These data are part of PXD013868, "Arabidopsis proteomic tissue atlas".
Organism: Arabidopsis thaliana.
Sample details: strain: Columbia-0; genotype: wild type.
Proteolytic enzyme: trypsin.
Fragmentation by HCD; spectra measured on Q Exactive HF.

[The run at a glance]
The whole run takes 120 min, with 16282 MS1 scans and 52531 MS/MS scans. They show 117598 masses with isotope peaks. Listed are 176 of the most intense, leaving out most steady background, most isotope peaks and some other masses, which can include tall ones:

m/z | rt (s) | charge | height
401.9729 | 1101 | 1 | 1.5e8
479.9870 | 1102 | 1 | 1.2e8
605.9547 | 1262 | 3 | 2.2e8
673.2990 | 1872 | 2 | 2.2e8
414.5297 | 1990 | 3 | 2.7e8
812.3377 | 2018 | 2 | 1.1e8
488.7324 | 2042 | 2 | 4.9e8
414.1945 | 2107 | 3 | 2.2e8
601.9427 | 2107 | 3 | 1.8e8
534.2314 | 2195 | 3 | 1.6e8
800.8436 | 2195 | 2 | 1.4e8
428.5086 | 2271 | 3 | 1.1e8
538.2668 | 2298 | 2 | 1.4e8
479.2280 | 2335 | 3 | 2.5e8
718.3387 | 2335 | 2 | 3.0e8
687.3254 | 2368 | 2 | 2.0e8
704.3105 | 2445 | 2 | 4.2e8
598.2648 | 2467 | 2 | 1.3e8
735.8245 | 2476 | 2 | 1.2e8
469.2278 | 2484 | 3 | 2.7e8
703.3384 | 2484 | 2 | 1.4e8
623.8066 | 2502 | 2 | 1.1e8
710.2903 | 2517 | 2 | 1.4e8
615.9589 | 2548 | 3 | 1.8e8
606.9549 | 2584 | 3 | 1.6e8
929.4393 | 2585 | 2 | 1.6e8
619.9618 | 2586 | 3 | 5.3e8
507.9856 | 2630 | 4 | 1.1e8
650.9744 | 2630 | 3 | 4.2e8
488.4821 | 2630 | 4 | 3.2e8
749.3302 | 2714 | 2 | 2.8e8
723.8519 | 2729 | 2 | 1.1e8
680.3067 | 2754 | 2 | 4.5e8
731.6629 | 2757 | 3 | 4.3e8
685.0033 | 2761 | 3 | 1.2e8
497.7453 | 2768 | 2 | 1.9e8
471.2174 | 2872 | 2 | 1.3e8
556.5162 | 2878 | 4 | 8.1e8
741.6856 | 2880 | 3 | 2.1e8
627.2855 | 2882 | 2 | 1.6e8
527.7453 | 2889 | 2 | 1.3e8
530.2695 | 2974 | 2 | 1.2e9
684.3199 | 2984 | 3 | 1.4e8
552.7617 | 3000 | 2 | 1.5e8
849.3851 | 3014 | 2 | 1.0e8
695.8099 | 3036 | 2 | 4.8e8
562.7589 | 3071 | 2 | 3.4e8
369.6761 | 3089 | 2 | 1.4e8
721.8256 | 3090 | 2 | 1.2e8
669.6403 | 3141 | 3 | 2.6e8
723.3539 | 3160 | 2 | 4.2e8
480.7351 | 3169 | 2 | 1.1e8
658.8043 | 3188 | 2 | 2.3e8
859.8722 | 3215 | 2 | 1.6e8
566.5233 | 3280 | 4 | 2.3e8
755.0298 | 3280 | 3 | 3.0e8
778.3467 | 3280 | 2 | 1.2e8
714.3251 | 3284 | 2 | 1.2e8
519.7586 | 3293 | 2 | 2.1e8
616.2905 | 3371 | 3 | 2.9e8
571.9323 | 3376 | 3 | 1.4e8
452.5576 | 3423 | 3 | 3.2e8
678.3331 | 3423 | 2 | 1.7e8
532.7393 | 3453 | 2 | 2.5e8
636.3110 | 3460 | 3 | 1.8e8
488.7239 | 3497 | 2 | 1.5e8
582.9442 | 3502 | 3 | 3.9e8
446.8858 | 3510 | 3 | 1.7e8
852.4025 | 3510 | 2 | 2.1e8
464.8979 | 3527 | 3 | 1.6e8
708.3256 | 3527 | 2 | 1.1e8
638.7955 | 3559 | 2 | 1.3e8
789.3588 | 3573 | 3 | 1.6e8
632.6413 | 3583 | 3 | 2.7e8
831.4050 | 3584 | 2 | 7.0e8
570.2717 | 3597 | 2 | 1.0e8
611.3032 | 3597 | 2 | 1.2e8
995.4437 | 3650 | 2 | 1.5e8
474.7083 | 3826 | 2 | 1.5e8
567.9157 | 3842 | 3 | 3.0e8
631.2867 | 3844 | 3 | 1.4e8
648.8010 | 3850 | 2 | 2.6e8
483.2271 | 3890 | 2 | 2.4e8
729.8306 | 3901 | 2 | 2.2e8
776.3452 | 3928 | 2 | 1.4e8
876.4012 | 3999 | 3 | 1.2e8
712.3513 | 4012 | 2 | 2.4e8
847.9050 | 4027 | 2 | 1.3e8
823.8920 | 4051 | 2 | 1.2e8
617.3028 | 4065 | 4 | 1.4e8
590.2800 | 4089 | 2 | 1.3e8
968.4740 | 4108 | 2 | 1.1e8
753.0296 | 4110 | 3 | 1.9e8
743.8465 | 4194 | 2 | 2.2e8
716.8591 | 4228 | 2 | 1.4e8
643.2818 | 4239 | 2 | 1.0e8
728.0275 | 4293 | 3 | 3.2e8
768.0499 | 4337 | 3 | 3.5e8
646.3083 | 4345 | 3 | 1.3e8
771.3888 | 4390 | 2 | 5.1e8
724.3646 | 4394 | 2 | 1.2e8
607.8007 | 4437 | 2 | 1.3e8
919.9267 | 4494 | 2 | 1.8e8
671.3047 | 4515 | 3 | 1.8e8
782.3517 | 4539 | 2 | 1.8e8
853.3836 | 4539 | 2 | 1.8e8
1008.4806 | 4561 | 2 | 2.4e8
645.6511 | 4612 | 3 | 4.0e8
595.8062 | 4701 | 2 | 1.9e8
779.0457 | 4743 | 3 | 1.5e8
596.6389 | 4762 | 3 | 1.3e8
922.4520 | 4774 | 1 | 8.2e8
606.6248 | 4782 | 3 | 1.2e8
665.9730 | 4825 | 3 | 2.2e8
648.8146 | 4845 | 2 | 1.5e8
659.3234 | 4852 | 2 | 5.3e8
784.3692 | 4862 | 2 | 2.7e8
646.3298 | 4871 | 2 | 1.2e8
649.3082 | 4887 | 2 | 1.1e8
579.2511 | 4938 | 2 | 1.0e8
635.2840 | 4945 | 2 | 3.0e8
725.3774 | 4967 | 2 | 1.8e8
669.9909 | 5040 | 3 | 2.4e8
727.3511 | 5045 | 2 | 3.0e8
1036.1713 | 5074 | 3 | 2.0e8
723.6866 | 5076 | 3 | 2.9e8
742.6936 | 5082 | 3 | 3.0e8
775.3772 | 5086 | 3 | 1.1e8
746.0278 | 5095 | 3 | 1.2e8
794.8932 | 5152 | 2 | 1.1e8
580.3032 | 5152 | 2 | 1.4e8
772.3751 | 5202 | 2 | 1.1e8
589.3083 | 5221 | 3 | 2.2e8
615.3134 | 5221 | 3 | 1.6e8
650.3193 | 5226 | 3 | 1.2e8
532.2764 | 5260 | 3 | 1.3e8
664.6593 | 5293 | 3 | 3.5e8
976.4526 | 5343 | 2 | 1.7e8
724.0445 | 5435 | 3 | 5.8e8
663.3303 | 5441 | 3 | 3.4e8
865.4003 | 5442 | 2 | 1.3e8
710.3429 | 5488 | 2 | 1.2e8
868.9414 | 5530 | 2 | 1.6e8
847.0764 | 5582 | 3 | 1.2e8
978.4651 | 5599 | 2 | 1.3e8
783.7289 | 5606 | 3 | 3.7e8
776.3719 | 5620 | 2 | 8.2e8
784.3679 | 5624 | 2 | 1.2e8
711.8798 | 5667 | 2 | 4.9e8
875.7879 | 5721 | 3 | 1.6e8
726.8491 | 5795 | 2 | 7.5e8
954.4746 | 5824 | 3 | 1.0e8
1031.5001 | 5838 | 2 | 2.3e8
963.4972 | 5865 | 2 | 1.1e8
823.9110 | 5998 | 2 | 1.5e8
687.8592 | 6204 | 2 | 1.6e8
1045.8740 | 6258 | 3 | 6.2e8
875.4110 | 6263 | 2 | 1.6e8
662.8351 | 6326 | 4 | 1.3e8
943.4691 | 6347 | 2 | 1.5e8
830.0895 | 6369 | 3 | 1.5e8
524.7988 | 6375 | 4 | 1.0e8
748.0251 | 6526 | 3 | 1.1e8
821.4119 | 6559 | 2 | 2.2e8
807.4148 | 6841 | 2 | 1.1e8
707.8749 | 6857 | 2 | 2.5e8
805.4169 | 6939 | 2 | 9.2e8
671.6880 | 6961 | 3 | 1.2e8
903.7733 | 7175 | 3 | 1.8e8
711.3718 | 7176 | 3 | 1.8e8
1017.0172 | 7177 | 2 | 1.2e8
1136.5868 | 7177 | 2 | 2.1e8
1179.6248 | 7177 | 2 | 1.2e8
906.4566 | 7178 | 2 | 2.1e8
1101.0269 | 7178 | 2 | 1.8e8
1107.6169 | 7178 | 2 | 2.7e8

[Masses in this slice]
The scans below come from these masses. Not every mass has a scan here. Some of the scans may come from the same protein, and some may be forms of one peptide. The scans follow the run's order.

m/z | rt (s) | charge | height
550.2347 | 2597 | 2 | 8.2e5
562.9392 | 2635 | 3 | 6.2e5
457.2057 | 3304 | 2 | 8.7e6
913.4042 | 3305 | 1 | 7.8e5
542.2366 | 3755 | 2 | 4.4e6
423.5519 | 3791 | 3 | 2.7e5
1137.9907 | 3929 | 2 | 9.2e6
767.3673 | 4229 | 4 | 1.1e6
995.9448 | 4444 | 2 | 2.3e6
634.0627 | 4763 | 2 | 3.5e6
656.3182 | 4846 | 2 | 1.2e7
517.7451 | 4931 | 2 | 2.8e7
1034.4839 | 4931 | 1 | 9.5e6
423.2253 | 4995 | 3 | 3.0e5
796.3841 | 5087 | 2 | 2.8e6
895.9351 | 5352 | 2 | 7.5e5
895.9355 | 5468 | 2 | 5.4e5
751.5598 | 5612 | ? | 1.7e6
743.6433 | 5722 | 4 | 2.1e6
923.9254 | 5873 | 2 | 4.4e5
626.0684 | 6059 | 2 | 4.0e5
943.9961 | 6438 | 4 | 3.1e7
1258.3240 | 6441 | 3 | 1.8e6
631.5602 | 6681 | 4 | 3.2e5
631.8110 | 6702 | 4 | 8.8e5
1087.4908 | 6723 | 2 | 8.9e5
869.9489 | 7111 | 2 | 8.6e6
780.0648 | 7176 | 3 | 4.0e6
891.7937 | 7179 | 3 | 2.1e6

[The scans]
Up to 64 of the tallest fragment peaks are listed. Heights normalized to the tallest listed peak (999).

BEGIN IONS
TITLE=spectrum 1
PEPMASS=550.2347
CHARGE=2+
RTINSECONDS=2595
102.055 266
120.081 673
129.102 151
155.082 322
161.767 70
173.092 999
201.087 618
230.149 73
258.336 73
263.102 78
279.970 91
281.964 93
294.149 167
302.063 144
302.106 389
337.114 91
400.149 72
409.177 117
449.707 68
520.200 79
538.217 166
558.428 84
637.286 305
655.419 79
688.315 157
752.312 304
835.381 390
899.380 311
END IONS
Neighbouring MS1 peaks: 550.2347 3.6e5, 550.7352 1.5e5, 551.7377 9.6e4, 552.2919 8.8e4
Interpreted peaks: a2 at 173.092; imm. F at 120.081; b2 at 201.087; y7-64 at 835.381; y7 at 899.380; y5 at 637.286; y6 at 752.312; imm. E at 102.055; y2 at 294.149; y4 at 538.217; y6-64 at 688.315; y1-18 at 129.102; y3 at 409.177; internal FD at 263.102; y2-64 at 230.149
Shortlist:
1. AEFDVEDM(+15.99)K | almost certain, 99%

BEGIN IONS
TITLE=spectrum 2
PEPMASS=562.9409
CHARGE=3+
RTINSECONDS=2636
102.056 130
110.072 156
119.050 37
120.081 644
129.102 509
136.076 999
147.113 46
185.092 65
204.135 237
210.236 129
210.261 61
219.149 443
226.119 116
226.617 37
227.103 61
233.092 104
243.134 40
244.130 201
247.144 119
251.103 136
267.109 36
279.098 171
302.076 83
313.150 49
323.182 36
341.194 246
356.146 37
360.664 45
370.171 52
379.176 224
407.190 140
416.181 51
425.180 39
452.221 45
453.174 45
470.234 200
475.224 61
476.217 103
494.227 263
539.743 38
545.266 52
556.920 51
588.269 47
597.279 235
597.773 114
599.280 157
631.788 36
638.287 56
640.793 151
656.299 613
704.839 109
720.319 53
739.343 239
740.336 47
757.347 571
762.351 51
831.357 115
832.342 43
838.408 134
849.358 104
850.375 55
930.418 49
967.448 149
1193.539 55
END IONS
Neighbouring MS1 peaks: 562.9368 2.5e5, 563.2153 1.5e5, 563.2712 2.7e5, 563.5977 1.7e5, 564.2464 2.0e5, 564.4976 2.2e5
Interpreted peaks: no ion series assigned
Shortlist: unidentified

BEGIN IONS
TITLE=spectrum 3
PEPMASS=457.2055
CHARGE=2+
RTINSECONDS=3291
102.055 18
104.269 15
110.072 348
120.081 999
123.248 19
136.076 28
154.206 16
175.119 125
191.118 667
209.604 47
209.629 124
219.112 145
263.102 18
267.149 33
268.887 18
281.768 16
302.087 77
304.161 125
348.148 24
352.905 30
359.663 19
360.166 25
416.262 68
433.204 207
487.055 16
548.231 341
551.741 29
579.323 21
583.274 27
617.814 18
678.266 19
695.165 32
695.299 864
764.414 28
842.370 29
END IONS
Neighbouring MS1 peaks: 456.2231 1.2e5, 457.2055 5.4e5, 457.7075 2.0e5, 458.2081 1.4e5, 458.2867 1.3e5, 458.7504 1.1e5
Interpreted peaks: imm. F at 120.081; y5 at 695.299; a2 at 191.118; y4 at 548.231; y3 at 433.204; b2 at 219.112; y1 at 175.119; y2 at 304.161; y6 at 842.370; y5-17 at 678.266; internal FD at 263.102; imm. E at 102.055
Shortlist:
1. AFFDEER | almost certain, 99%

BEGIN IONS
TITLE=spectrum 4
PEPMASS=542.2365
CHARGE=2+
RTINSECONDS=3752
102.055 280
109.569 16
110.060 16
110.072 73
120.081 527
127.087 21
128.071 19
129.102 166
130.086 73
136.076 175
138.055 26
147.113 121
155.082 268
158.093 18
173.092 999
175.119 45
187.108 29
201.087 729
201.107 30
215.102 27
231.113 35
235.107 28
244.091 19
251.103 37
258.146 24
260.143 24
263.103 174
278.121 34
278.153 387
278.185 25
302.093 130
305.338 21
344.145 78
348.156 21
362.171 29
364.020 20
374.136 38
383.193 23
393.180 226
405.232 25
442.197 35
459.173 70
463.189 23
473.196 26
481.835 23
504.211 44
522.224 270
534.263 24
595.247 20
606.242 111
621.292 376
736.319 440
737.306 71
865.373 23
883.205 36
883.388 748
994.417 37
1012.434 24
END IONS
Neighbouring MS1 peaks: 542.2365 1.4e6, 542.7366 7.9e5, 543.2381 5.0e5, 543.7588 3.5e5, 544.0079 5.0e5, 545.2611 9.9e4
Compared with scan 1, this peptide measures about 16.00 Da lighter. The peaks in common include scan 1's b2. Shifted by that mass: scan 1's y2 to 278.153, y3 to 393.180, y4 to 522.224, y5 to 621.292, y6 to 736.319.
Interpreted peaks: a2 at 173.092; y7 at 883.388; b2 at 201.087; imm. F at 120.081; y6 at 736.319; y2 at 278.153; y5 at 621.292; imm. E at 102.055; y4 at 522.224; y3 at 393.180; internal FD at 263.103; y1-18 at 129.102; y1 at 147.113; internal DVE at 344.145; y1-17 at 130.086; internal DVED at 459.173; y4-18 at 504.211; y8-18 at 994.417; y7(2+) at 442.197; internal DV-28 at 187.108; internal FDV at 362.171; internal FD-28 at 235.107; internal DV at 215.102; y8 at 1012.434; y2-18 at 260.143; y7-18 at 865.373; b3 at 348.156
Shortlist:
1. AEFDVEDMK | almost certain, 99%

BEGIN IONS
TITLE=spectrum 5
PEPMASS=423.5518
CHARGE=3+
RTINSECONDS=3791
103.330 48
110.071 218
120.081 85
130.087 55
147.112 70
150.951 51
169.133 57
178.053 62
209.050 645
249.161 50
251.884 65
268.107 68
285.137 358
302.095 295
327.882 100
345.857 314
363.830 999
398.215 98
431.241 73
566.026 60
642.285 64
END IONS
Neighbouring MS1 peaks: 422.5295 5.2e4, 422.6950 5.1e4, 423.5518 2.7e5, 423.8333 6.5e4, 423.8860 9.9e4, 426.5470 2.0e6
Interpreted peaks: b2 at 285.137; imm. H at 110.071; b3 at 398.215; imm. F at 120.081; y3 at 431.241; y1 at 147.112; b5 at 642.285; y1-17 at 130.087
Shortlist:
1. FHIEDPVFHK | almost certain, 99%

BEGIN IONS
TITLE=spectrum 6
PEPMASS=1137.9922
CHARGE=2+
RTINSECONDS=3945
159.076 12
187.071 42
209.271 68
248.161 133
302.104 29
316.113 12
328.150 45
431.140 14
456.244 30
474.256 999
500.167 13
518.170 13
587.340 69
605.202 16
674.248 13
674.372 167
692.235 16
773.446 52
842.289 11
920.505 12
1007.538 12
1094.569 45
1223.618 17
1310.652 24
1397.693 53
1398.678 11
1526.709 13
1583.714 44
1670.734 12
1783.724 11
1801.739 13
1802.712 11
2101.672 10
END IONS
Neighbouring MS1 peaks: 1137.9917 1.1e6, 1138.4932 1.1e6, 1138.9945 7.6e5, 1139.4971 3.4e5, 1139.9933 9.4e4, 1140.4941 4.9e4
Interpreted peaks: y4 at 474.256; y6 at 674.372; y2 at 248.161; y5 at 587.340; y13 at 1397.693; y7 at 773.446; internal PET at 328.150; y10 at 1094.569; b2 at 187.071; y4-18 at 456.244; y12 at 1310.652; y11 at 1223.618; b6 at 605.202; b7 at 692.235; b4 at 431.140; b5 at 518.170; b5-18 at 500.167; y14 at 1526.709; b18 at 1801.739; y8 at 920.505; y9 at 1007.538; a2 at 159.076; b3 at 316.113; b18-18 at 1783.724
Shortlist:
1. GEEDSSSGESSESSFVSIPETK | almost certain, 99%

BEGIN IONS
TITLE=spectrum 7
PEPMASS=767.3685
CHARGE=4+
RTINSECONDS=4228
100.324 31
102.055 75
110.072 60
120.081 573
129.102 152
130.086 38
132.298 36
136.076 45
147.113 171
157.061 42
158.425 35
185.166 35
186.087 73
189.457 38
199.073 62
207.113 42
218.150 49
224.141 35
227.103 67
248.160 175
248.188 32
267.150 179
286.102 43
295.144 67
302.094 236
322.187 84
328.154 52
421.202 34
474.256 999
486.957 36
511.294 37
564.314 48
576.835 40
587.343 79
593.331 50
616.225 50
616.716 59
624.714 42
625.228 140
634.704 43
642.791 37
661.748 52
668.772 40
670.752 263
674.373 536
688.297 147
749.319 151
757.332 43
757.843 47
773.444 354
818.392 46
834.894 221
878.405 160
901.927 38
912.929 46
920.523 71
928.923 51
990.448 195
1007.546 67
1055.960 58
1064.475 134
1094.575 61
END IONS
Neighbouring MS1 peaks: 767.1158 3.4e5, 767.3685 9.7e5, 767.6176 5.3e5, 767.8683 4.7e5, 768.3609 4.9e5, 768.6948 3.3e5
Interpreted peaks: y4 at 474.256; imm. F at 120.081; y6 at 674.373; y7 at 773.444; b16(2+) at 834.894; y2 at 248.160; y1 at 147.113; b17(2+) at 878.405; y1-18 at 129.102; b21-18(2+) at 1064.475; b3 at 322.187; y5 at 587.343; imm. E at 102.055; y8 at 920.523; y9 at 1007.546; internal PE at 227.103; y10 at 1094.575; imm. H at 110.072; b5 at 564.314; b18-18(2+) at 912.929; y1-17 at 130.086
Shortlist:
1. ALHLEVKGEEDSSSGESSESSFVSIPETK isolated at M+1 | highly likely, 90%

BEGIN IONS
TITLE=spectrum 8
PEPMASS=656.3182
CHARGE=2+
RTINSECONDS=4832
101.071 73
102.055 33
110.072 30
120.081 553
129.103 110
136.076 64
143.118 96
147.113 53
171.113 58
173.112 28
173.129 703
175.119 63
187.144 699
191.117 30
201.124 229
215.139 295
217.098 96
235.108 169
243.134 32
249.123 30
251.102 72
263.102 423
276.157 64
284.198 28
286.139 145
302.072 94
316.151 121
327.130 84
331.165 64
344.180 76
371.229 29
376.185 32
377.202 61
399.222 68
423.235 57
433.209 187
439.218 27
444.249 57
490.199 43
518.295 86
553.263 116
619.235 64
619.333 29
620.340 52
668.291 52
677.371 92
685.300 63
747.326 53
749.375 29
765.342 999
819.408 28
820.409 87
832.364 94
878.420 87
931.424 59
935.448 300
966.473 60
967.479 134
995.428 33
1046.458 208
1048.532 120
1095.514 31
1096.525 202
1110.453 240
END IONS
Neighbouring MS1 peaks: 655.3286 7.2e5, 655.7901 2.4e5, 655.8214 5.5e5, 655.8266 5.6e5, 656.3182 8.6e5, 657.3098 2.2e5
Interpreted peaks: no ion series assigned
Shortlist: no reliable match
Part of the spectrum fits: TLEFAEELTEK (2+), giving y1 at 147.113; b2 at 215.139; y2 at 276.157; b3 at 344.180; y3 at 377.202; y5 at 619.333; y7 at 819.408; y8 at 966.473; y9 at 1095.514

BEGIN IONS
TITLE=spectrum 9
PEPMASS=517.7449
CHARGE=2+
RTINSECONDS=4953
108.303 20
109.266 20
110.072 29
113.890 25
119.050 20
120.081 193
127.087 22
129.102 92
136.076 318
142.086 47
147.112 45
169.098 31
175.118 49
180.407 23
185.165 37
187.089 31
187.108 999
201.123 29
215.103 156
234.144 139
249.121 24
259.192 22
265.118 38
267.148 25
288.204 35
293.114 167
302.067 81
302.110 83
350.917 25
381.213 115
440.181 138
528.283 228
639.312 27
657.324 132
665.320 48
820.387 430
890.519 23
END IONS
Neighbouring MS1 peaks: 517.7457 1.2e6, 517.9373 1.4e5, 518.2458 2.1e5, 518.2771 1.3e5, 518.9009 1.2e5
Interpreted peaks: a2 at 187.108; y6 at 820.387; imm. Y at 136.076; y4 at 528.283; imm. F at 120.081; internal YE at 293.114; b2 at 215.103; y2 at 234.144; internal YEF at 440.181; y5 at 657.324; y3 at 381.213; y1-18 at 129.102; y1 at 147.112; internal YE-28 at 265.118; y5-18 at 639.312
Shortlist:
1. DVYEFFSK | almost certain, 99%

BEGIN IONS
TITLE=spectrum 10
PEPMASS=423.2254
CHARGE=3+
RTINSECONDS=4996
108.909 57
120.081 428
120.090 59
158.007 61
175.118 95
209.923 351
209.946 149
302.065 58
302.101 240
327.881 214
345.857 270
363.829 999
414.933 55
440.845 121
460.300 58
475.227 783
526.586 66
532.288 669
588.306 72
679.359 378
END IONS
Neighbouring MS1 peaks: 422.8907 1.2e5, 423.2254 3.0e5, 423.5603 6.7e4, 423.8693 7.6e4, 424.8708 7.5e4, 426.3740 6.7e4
Interpreted peaks: y4 at 475.227; b4 at 532.288; imm. F at 120.081; b5 at 679.359; y1 at 175.118; y5 at 588.306
Shortlist:
1. RLFDFLGNER isolated at M+1 | highly likely, 90%

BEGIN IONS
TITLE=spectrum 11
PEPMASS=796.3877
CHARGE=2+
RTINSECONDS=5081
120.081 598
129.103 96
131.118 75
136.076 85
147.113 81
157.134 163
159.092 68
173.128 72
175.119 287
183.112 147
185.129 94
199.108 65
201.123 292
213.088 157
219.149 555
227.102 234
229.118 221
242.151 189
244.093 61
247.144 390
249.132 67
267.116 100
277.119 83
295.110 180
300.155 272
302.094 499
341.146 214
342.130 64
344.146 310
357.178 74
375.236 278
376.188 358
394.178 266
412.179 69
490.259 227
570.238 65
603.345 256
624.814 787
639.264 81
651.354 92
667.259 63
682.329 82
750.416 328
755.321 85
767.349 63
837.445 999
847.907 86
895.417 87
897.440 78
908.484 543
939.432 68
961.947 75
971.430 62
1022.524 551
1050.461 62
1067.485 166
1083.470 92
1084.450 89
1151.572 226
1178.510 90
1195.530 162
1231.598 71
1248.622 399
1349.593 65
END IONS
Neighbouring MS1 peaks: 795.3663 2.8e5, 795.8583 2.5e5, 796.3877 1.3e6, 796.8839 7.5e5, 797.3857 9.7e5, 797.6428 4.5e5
Interpreted peaks: y7 at 837.445; y11(2+) at 624.814; imm. F at 120.081; y9 at 1022.524; y8 at 908.484; y11 at 1248.622; internal FLD at 376.188; y6 at 750.416; b3 at 344.146; a2 at 201.123; y1 at 175.119; y3 at 375.236; y5 at 603.345; internal PE at 227.102; y4 at 490.259; y10 at 1151.572; b2 at 229.118; internal PEN at 341.146; internal DP at 213.088; b7 at 755.321; y12(2+) at 682.329; y11-17 at 1231.598; internal PENA at 412.179; b5 at 570.238; internal PE-28 at 199.108; internal DPE at 342.130; b6-17 at 667.259; internal EN at 244.093
Shortlist:
1. LDDPENASFLDSIR | highly likely, 90%

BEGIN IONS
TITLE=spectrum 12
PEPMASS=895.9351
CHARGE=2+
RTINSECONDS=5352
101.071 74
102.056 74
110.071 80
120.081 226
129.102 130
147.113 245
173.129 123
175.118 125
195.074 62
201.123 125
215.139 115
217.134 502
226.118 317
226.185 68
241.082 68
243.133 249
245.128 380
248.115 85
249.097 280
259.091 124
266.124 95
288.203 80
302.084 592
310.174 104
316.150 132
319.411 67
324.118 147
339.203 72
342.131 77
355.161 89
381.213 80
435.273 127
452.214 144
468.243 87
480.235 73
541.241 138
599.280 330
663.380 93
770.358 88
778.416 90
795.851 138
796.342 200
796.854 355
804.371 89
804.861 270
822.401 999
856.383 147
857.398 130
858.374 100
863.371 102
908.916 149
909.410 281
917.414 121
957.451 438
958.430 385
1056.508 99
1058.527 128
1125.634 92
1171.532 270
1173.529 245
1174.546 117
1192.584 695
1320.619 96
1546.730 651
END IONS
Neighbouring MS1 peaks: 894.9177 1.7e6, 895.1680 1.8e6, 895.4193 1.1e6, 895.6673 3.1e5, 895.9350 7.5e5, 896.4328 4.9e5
Interpreted peaks: y14(2+) at 822.401; y10 at 1192.584; y13 at 1546.730; a2 at 217.134; b2 at 245.128; b5 at 599.280; imm. F at 120.081; internal PPEQ at 452.214; y3 at 435.273; y1 at 175.118; y11 at 1320.619; y5 at 663.380; y6 at 778.416; internal PEQ at 355.161; y2 at 288.203; imm. Q at 101.071; imm. E at 102.056
Shortlist:
1. FPPEQPTTDDLDFIR | almost certain, 99%

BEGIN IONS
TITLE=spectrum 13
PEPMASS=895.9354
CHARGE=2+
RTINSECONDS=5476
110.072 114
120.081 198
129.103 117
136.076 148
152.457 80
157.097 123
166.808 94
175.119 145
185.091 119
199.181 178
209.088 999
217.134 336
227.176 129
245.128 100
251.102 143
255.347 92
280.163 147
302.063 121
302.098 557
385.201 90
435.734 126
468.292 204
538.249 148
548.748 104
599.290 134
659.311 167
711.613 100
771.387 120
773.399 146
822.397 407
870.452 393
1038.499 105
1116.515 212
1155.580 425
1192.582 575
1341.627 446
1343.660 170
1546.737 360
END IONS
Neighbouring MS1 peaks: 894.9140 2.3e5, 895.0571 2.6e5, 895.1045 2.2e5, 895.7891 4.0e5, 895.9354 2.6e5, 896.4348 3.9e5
The same precursor as scan 12, but 2 min later. Recurring here: that scan's b2, y1, y10, y13 and y14(2+).
Interpreted peaks: y10 at 1192.582; y14(2+) at 822.397; y13 at 1546.737; a2 at 217.134; imm. F at 120.081; y1 at 175.119; b2 at 245.128
Shortlist:
1. FPPEQPTTDDLDFIR | highly likely, 90%

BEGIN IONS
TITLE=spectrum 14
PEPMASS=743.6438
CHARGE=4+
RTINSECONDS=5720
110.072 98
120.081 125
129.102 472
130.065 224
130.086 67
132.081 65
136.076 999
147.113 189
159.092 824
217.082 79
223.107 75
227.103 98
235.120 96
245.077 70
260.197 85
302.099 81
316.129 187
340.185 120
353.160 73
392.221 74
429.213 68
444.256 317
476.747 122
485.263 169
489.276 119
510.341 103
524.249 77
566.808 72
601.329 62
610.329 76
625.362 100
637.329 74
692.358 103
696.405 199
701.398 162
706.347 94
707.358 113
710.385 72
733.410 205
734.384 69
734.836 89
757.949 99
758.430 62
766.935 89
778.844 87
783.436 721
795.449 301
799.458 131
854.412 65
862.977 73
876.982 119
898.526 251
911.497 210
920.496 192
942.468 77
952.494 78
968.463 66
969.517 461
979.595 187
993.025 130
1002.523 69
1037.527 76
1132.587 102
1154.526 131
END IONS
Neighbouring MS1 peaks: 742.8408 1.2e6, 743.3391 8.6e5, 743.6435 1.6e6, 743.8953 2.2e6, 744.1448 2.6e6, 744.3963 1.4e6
Interpreted peaks: imm. Y at 136.076; imm. W at 159.092; y7 at 783.436; y1-18 at 129.102; y8 at 969.517; b15(2+) at 795.449; b8 at 898.526; b17-18(2+) at 911.497; y6 at 696.405; b17(2+) at 920.496; y1 at 147.113; y8(2+) at 485.263; b13-18(2+) at 701.398; b7 at 799.458; b18-18(2+) at 993.025; y8-17(2+) at 476.747; b16(2+) at 876.982; y4 at 510.341; y9 at 1132.587; y5 at 625.362; imm. H at 110.072; internal PH at 235.120; b14(2+) at 766.935; y2 at 260.197; internal SE at 217.082; y8-17 at 952.494; y18(2+) at 1037.527; y7(2+) at 392.221; y1-17 at 130.086; b14-17(2+) at 758.430; b11-18(2+) at 601.329
Shortlist:
1. KLSELEVVPHSVTLGYSYWSADHLLK | almost certain, 99%

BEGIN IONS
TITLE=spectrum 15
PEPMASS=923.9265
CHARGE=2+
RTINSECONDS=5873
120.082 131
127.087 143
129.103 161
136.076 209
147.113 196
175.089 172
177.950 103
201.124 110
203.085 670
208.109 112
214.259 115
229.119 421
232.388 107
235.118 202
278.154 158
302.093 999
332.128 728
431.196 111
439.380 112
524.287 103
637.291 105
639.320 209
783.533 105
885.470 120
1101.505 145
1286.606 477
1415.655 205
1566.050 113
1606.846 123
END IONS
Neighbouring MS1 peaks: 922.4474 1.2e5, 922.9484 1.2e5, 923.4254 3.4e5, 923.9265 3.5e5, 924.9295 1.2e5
Interpreted peaks: b3 at 332.128; b2 at 203.085; y11 at 1286.606; internal EV at 229.119; y5 at 639.320; y12 at 1415.655; y1 at 147.113; a2 at 175.089; y1-18 at 129.103; y2 at 278.154; imm. F at 120.082; b4 at 431.196; internal EV-28 at 201.124; y4 at 524.287
Shortlist:
1. AMEVEGQSEFVDFVMK isolated at M+1 | almost certain, 99%

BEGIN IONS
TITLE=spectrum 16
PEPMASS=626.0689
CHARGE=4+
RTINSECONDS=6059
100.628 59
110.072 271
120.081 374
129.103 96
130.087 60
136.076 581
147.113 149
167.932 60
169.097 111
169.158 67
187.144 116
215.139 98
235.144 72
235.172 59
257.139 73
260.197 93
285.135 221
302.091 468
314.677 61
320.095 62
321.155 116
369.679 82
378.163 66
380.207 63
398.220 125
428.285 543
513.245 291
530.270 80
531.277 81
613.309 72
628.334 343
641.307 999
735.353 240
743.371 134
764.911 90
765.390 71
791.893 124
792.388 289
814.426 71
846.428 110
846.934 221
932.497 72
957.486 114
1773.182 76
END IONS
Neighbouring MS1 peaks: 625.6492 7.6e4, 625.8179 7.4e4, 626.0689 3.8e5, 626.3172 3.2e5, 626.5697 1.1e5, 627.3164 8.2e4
Interpreted peaks: b5 at 641.307; imm. Y at 136.076; y4 at 428.285; imm. F at 120.081; b4 at 513.245; imm. H at 110.072; b2 at 285.135; y14(2+) 13C at 846.934; y1 at 147.113; b3 at 398.220; b5(2+) at 321.155; internal PA at 169.097; y14(2+) at 846.428; y1-18 at 129.103; y2 at 260.197; y13(2+) at 764.911; b6(2+) at 369.679; a2 at 257.139; a5 at 613.309; internal YVD at 378.163; b3-18 at 380.207; y1-17 at 130.087
Shortlist:
1. HFIDQPAYVDLHWGM(+15.99)FVPAIK isolated at M+1 | highly likely, 90%
2. HFIDQPAYVDLHW(+15.99)GMFVPAIK isolated at M+1 | less likely, 10%
Too few site-determining ions to place the modification firmly.

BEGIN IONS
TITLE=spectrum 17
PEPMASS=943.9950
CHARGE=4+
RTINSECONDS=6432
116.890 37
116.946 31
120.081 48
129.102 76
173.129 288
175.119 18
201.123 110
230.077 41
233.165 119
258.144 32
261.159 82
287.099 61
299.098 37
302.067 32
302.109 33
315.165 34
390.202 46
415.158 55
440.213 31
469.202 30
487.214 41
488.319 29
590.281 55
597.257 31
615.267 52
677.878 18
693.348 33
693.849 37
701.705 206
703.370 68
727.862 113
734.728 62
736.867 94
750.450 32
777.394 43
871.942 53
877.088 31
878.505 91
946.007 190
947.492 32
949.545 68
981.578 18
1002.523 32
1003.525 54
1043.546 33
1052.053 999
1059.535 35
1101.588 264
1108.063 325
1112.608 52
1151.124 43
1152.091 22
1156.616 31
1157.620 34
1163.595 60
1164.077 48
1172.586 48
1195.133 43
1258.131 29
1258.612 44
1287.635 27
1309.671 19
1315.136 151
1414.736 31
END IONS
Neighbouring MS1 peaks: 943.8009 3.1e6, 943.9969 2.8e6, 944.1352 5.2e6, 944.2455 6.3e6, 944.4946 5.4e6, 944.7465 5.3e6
Interpreted peaks: y17(2+) at 1052.053; y18(2+) at 1101.588; y17(3+) at 701.705; y15(2+) at 946.007; a2 at 233.165; b13-18(2+) at 727.862; b13(2+) at 736.867; b2 at 261.159; b6 at 703.370; y18(3+) at 734.728; b5 at 590.281; y16(2+) at 1003.525; imm. F at 120.081; b3 at 390.202; y19(2+) at 1151.124; b14-18(2+) at 777.394; internal ND at 230.077; b12(2+) 13C at 693.849; b10 13C at 1157.620; b12(2+) at 693.348; b9 at 1043.546; internal DPLN at 440.213; b10 at 1156.616; y8 at 981.578; y1 at 175.119
Shortlist:
1. LFEEALKDPLNDSVVPDGYQEYLRPVLQQQLR | highly likely, 90%
Looks chimeric with: SLGGGDQPDIFSWDNKYAGAYVLLSR (3+), giving b2 at 201.123; b3 at 258.144; b4 at 315.165; b6 at 487.214; y4 at 488.319; y6 at 750.450; y8 at 878.505; y9 at 949.545; y10 at 1112.608

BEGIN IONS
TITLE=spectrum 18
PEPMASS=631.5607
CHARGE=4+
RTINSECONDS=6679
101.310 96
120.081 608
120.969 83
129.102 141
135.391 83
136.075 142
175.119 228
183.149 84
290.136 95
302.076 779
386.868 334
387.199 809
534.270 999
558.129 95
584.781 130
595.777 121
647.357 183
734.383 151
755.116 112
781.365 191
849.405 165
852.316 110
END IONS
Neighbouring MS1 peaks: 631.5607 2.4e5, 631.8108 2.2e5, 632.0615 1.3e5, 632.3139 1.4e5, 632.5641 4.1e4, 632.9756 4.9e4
Interpreted peaks: y4 at 534.270; y3 at 387.199; imm. F at 120.081; y1 at 175.119; b12(2+) at 781.365; y5 at 647.357; y7 at 849.405; y6 at 734.383; imm. Y at 136.075; b9(2+) at 595.777; b6 at 852.316
Shortlist:
1. ERDQC(+57.02)YKPILEELDSLFPDR | highly likely, 90%

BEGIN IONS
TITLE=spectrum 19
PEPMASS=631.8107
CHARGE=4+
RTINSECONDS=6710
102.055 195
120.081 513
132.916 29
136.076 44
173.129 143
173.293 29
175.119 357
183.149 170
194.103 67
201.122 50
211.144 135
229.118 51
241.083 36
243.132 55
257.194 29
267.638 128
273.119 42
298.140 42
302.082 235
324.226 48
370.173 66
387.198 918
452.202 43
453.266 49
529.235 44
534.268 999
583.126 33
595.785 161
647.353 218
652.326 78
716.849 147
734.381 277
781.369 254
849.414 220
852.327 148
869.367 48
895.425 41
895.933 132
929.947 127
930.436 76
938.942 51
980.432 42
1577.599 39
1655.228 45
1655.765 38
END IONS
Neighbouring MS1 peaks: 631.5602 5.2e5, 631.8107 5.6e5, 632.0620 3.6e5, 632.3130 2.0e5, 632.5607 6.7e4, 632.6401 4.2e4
Interpreted peaks: y4 at 534.268; y3 at 387.198; imm. F at 120.081; y1 at 175.119; y6 at 734.381; b12(2+) at 781.369; y7 at 849.414; y5 at 647.353; a1 at 102.055; internal PI-28 at 183.149; b9(2+) at 595.785; b6 at 852.327; b11(2+) at 716.849; internal SL-28 at 173.129; internal PI at 211.144; b14(2+) 13C at 895.933; y4(2+) at 267.638; b10(2+) at 652.326; b15-17(2+) at 930.436; y3(2+) at 194.103; y3-17 at 370.173; internal LE at 243.132; internal LD at 229.118; b15(2+) at 938.942; internal SL at 201.122; internal PIL at 324.226; b4 at 529.235; imm. Y at 136.076; y2-17 at 273.119; b7 at 980.432; b14(2+) at 895.425
Shortlist:
1. ERDQC(+57.02)YKPILEELDSLFPDR isolated at M+1 | highly likely, 90%

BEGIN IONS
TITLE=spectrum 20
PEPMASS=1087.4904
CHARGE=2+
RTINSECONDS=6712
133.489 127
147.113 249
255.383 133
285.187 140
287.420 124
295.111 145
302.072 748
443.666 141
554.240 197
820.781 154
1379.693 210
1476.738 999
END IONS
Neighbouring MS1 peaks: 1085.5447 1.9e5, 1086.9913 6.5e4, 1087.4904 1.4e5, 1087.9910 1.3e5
Interpreted peaks: y12 at 1476.738; y1 at 147.113; y11 at 1379.693; b2 at 295.111
Shortlist:
1. YMQNC(+57.02)PPDIQQFEDLFK isolated at M+1 | highly likely, 90%

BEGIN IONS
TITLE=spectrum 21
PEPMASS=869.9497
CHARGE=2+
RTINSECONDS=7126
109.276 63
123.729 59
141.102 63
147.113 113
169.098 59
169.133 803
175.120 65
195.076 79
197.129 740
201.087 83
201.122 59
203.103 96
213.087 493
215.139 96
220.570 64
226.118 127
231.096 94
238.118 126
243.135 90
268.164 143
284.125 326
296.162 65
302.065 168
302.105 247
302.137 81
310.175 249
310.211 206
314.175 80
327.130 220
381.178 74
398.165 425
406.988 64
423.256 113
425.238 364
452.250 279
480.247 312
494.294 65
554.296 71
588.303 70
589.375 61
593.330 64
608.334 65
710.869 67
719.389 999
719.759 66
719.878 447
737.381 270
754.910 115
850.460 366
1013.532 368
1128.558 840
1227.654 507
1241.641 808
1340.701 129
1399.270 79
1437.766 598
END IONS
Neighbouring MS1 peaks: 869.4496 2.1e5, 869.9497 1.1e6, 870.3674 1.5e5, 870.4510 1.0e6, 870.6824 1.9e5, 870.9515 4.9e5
Interpreted peaks: y12(2+) at 719.389; y9 at 1128.558; y10 at 1241.641; internal PV-28 at 169.133; internal PV at 197.129; y12 at 1437.766; b2-18 at 213.087; y8 at 1013.532; y7 at 850.460; internal PVLD at 425.238; b3-18 at 284.125; b5-18 at 480.247; y6 at 737.381; y2 at 310.175; internal PVL at 310.211; internal APV at 268.164; y11 at 1340.701; y13(2+) at 754.910; y1 at 147.113; y3 at 423.256; internal LE-28 at 215.139; a2 at 203.103; b2 at 231.096; internal LE at 243.135; b3 at 302.137; b4-18 at 381.178; internal PVLDY at 588.303; y12-17(2+) at 710.869; y4 at 494.294; y5 at 608.334; b6-18 at 593.330; internal AP-28 at 141.102; internal AP at 169.098
Shortlist:
1. ETAPVLDYLENALYK | almost certain, 99%

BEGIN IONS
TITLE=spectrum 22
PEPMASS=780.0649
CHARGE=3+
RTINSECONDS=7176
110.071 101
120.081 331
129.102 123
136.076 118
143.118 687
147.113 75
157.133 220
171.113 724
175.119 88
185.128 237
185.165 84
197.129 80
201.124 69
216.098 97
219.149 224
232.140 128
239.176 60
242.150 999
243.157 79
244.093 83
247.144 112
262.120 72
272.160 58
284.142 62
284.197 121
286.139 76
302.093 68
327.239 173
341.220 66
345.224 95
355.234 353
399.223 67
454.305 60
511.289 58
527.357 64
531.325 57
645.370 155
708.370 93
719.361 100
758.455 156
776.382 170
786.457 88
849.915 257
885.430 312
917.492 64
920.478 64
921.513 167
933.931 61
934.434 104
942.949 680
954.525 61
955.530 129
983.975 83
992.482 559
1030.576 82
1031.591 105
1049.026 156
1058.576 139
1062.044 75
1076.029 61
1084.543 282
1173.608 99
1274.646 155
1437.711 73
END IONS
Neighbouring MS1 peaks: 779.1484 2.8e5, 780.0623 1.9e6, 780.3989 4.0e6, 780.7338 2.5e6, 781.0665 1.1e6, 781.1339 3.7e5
Interpreted peaks: b3 at 242.150; b2 at 171.113; a2 at 143.118; y16(2+) at 942.949; y17(2+) at 992.482; b4 at 355.234; imm. F at 120.081; y15(2+) at 885.430; y19(2+) at 1084.543; y14(2+) at 849.915; internal AL at 185.128; internal AL-28 at 157.133; a4 at 327.239; y13(2+) at 776.382; y8 at 921.513; y18(2+) at 1049.026; y7 at 758.455; y6 at 645.370; y11 at 1274.646; y9 at 1058.576; y2 at 232.140; internal VAL at 284.197; imm. Y at 136.076; y16-17(2+) at 934.434; imm. H at 110.071; y12(2+) at 719.361; y10 at 1173.608; y3 at 345.224; y1 at 175.119; y17-17(2+) at 983.975; internal VDA at 286.139; y12 at 1437.711; internal FN at 262.120; internal ALVD at 399.223; y19-17(2+) at 1076.029; b5 at 454.305; y5 at 531.325
Shortlist:
1. AVALVDAFNYTDHYLNSVLGR | almost certain, 99%

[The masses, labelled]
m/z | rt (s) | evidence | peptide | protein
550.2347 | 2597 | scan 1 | AEFDVEDM(+15.99)K | ACX1
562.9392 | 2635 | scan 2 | unknown | -
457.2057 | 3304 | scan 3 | AFFDEER | SUFE1
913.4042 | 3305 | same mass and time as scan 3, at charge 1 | AFFDEER | SUFE1
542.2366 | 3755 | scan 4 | AEFDVEDMK | ACX1
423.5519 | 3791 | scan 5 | FHIEDPVFHK | At3g56120
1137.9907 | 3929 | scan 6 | GEEDSSSGESSESSFVSIPETK | SUFE1
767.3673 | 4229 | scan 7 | ALHLEVKGEEDSSSGESSESSFVSIPETK isolated at M+1 | SUFE1
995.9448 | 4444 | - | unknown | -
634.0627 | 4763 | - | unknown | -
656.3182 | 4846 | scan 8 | unknown | -
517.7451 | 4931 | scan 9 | DVYEFFSK | Splicing factor-like protein (Q9FIB8)
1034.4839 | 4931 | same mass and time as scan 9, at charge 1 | DVYEFFSK | Splicing factor-like protein (Q9FIB8)
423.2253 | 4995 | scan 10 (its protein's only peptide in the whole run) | RLFDFLGNER isolated at M+1 | HDG1 (rests on one peptide)
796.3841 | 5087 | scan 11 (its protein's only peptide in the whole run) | LDDPENASFLDSIR | PUX3 (rests on one peptide)
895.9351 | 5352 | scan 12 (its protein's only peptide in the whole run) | FPPEQPTTDDLDFIR | Plant invertase/pectin methylesterase inhibitor superfamily protein (F4HXW0) (rests on one peptide)
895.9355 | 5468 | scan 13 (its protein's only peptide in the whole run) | FPPEQPTTDDLDFIR | Plant invertase/pectin methylesterase inhibitor superfamily protein (F4HXW0) (rests on one peptide)
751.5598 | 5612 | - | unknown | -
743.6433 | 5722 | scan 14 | KLSELEVVPHSVTLGYSYWSADHLLK | At3g56120
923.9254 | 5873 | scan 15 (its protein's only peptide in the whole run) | AMEVEGQSEFVDFVMK isolated at M+1 | CAP-D3 (rests on one peptide)
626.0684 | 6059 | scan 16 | HFIDQPAYVDLHWGM(+15.99)FVPAIK isolated at M+1 (site uncertain) | ACX1
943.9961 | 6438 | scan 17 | LFEEALKDPLNDSVVPDGYQEYLRPVLQQQLR | ACX1
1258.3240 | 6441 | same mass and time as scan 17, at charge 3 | LFEEALKDPLNDSVVPDGYQEYLRPVLQQQLR | ACX1
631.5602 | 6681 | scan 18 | ERDQC(+57.02)YKPILEELDSLFPDR | carnosine N-methyltransferase (A0A7G2EGS3)
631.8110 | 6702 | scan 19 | ERDQC(+57.02)YKPILEELDSLFPDR isolated at M+1 | carnosine N-methyltransferase (A0A7G2EGS3)
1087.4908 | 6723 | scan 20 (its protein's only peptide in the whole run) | YMQNC(+57.02)PPDIQQFEDLFK isolated at M+1 | CCT domain-containing protein (Q9LV07) (rests on one peptide)
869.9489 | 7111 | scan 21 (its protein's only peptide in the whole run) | ETAPVLDYLENALYK | GSTL3 (rests on one peptide)
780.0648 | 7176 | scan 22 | AVALVDAFNYTDHYLNSVLGR | ACX1
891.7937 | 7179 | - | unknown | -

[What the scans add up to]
- Scans 1, 4, 16, 17 and 22: 4 peptides of Peroxisomal acyl-coenzyme A oxidase 1 (ACX1, O65202). These scans cover residues 14-22, 91-111, 600-620 and 629-660 of its 664 residues.
- Scans 3, 6 and 7: 3 peptides of SufE-like protein 1, chloroplastic/mitochondrial (SUFE1, Q84W65). These scans cover residues 139-145 and 213-241 of its 371 residues.
- Scans 5 and 14: 2 peptides of tRNA (guanine(37)-N(1))-methyltransferase 1 (At3g56120, Q93YU6). These scans cover residues 79-104 and 433-442 of its 468 residues.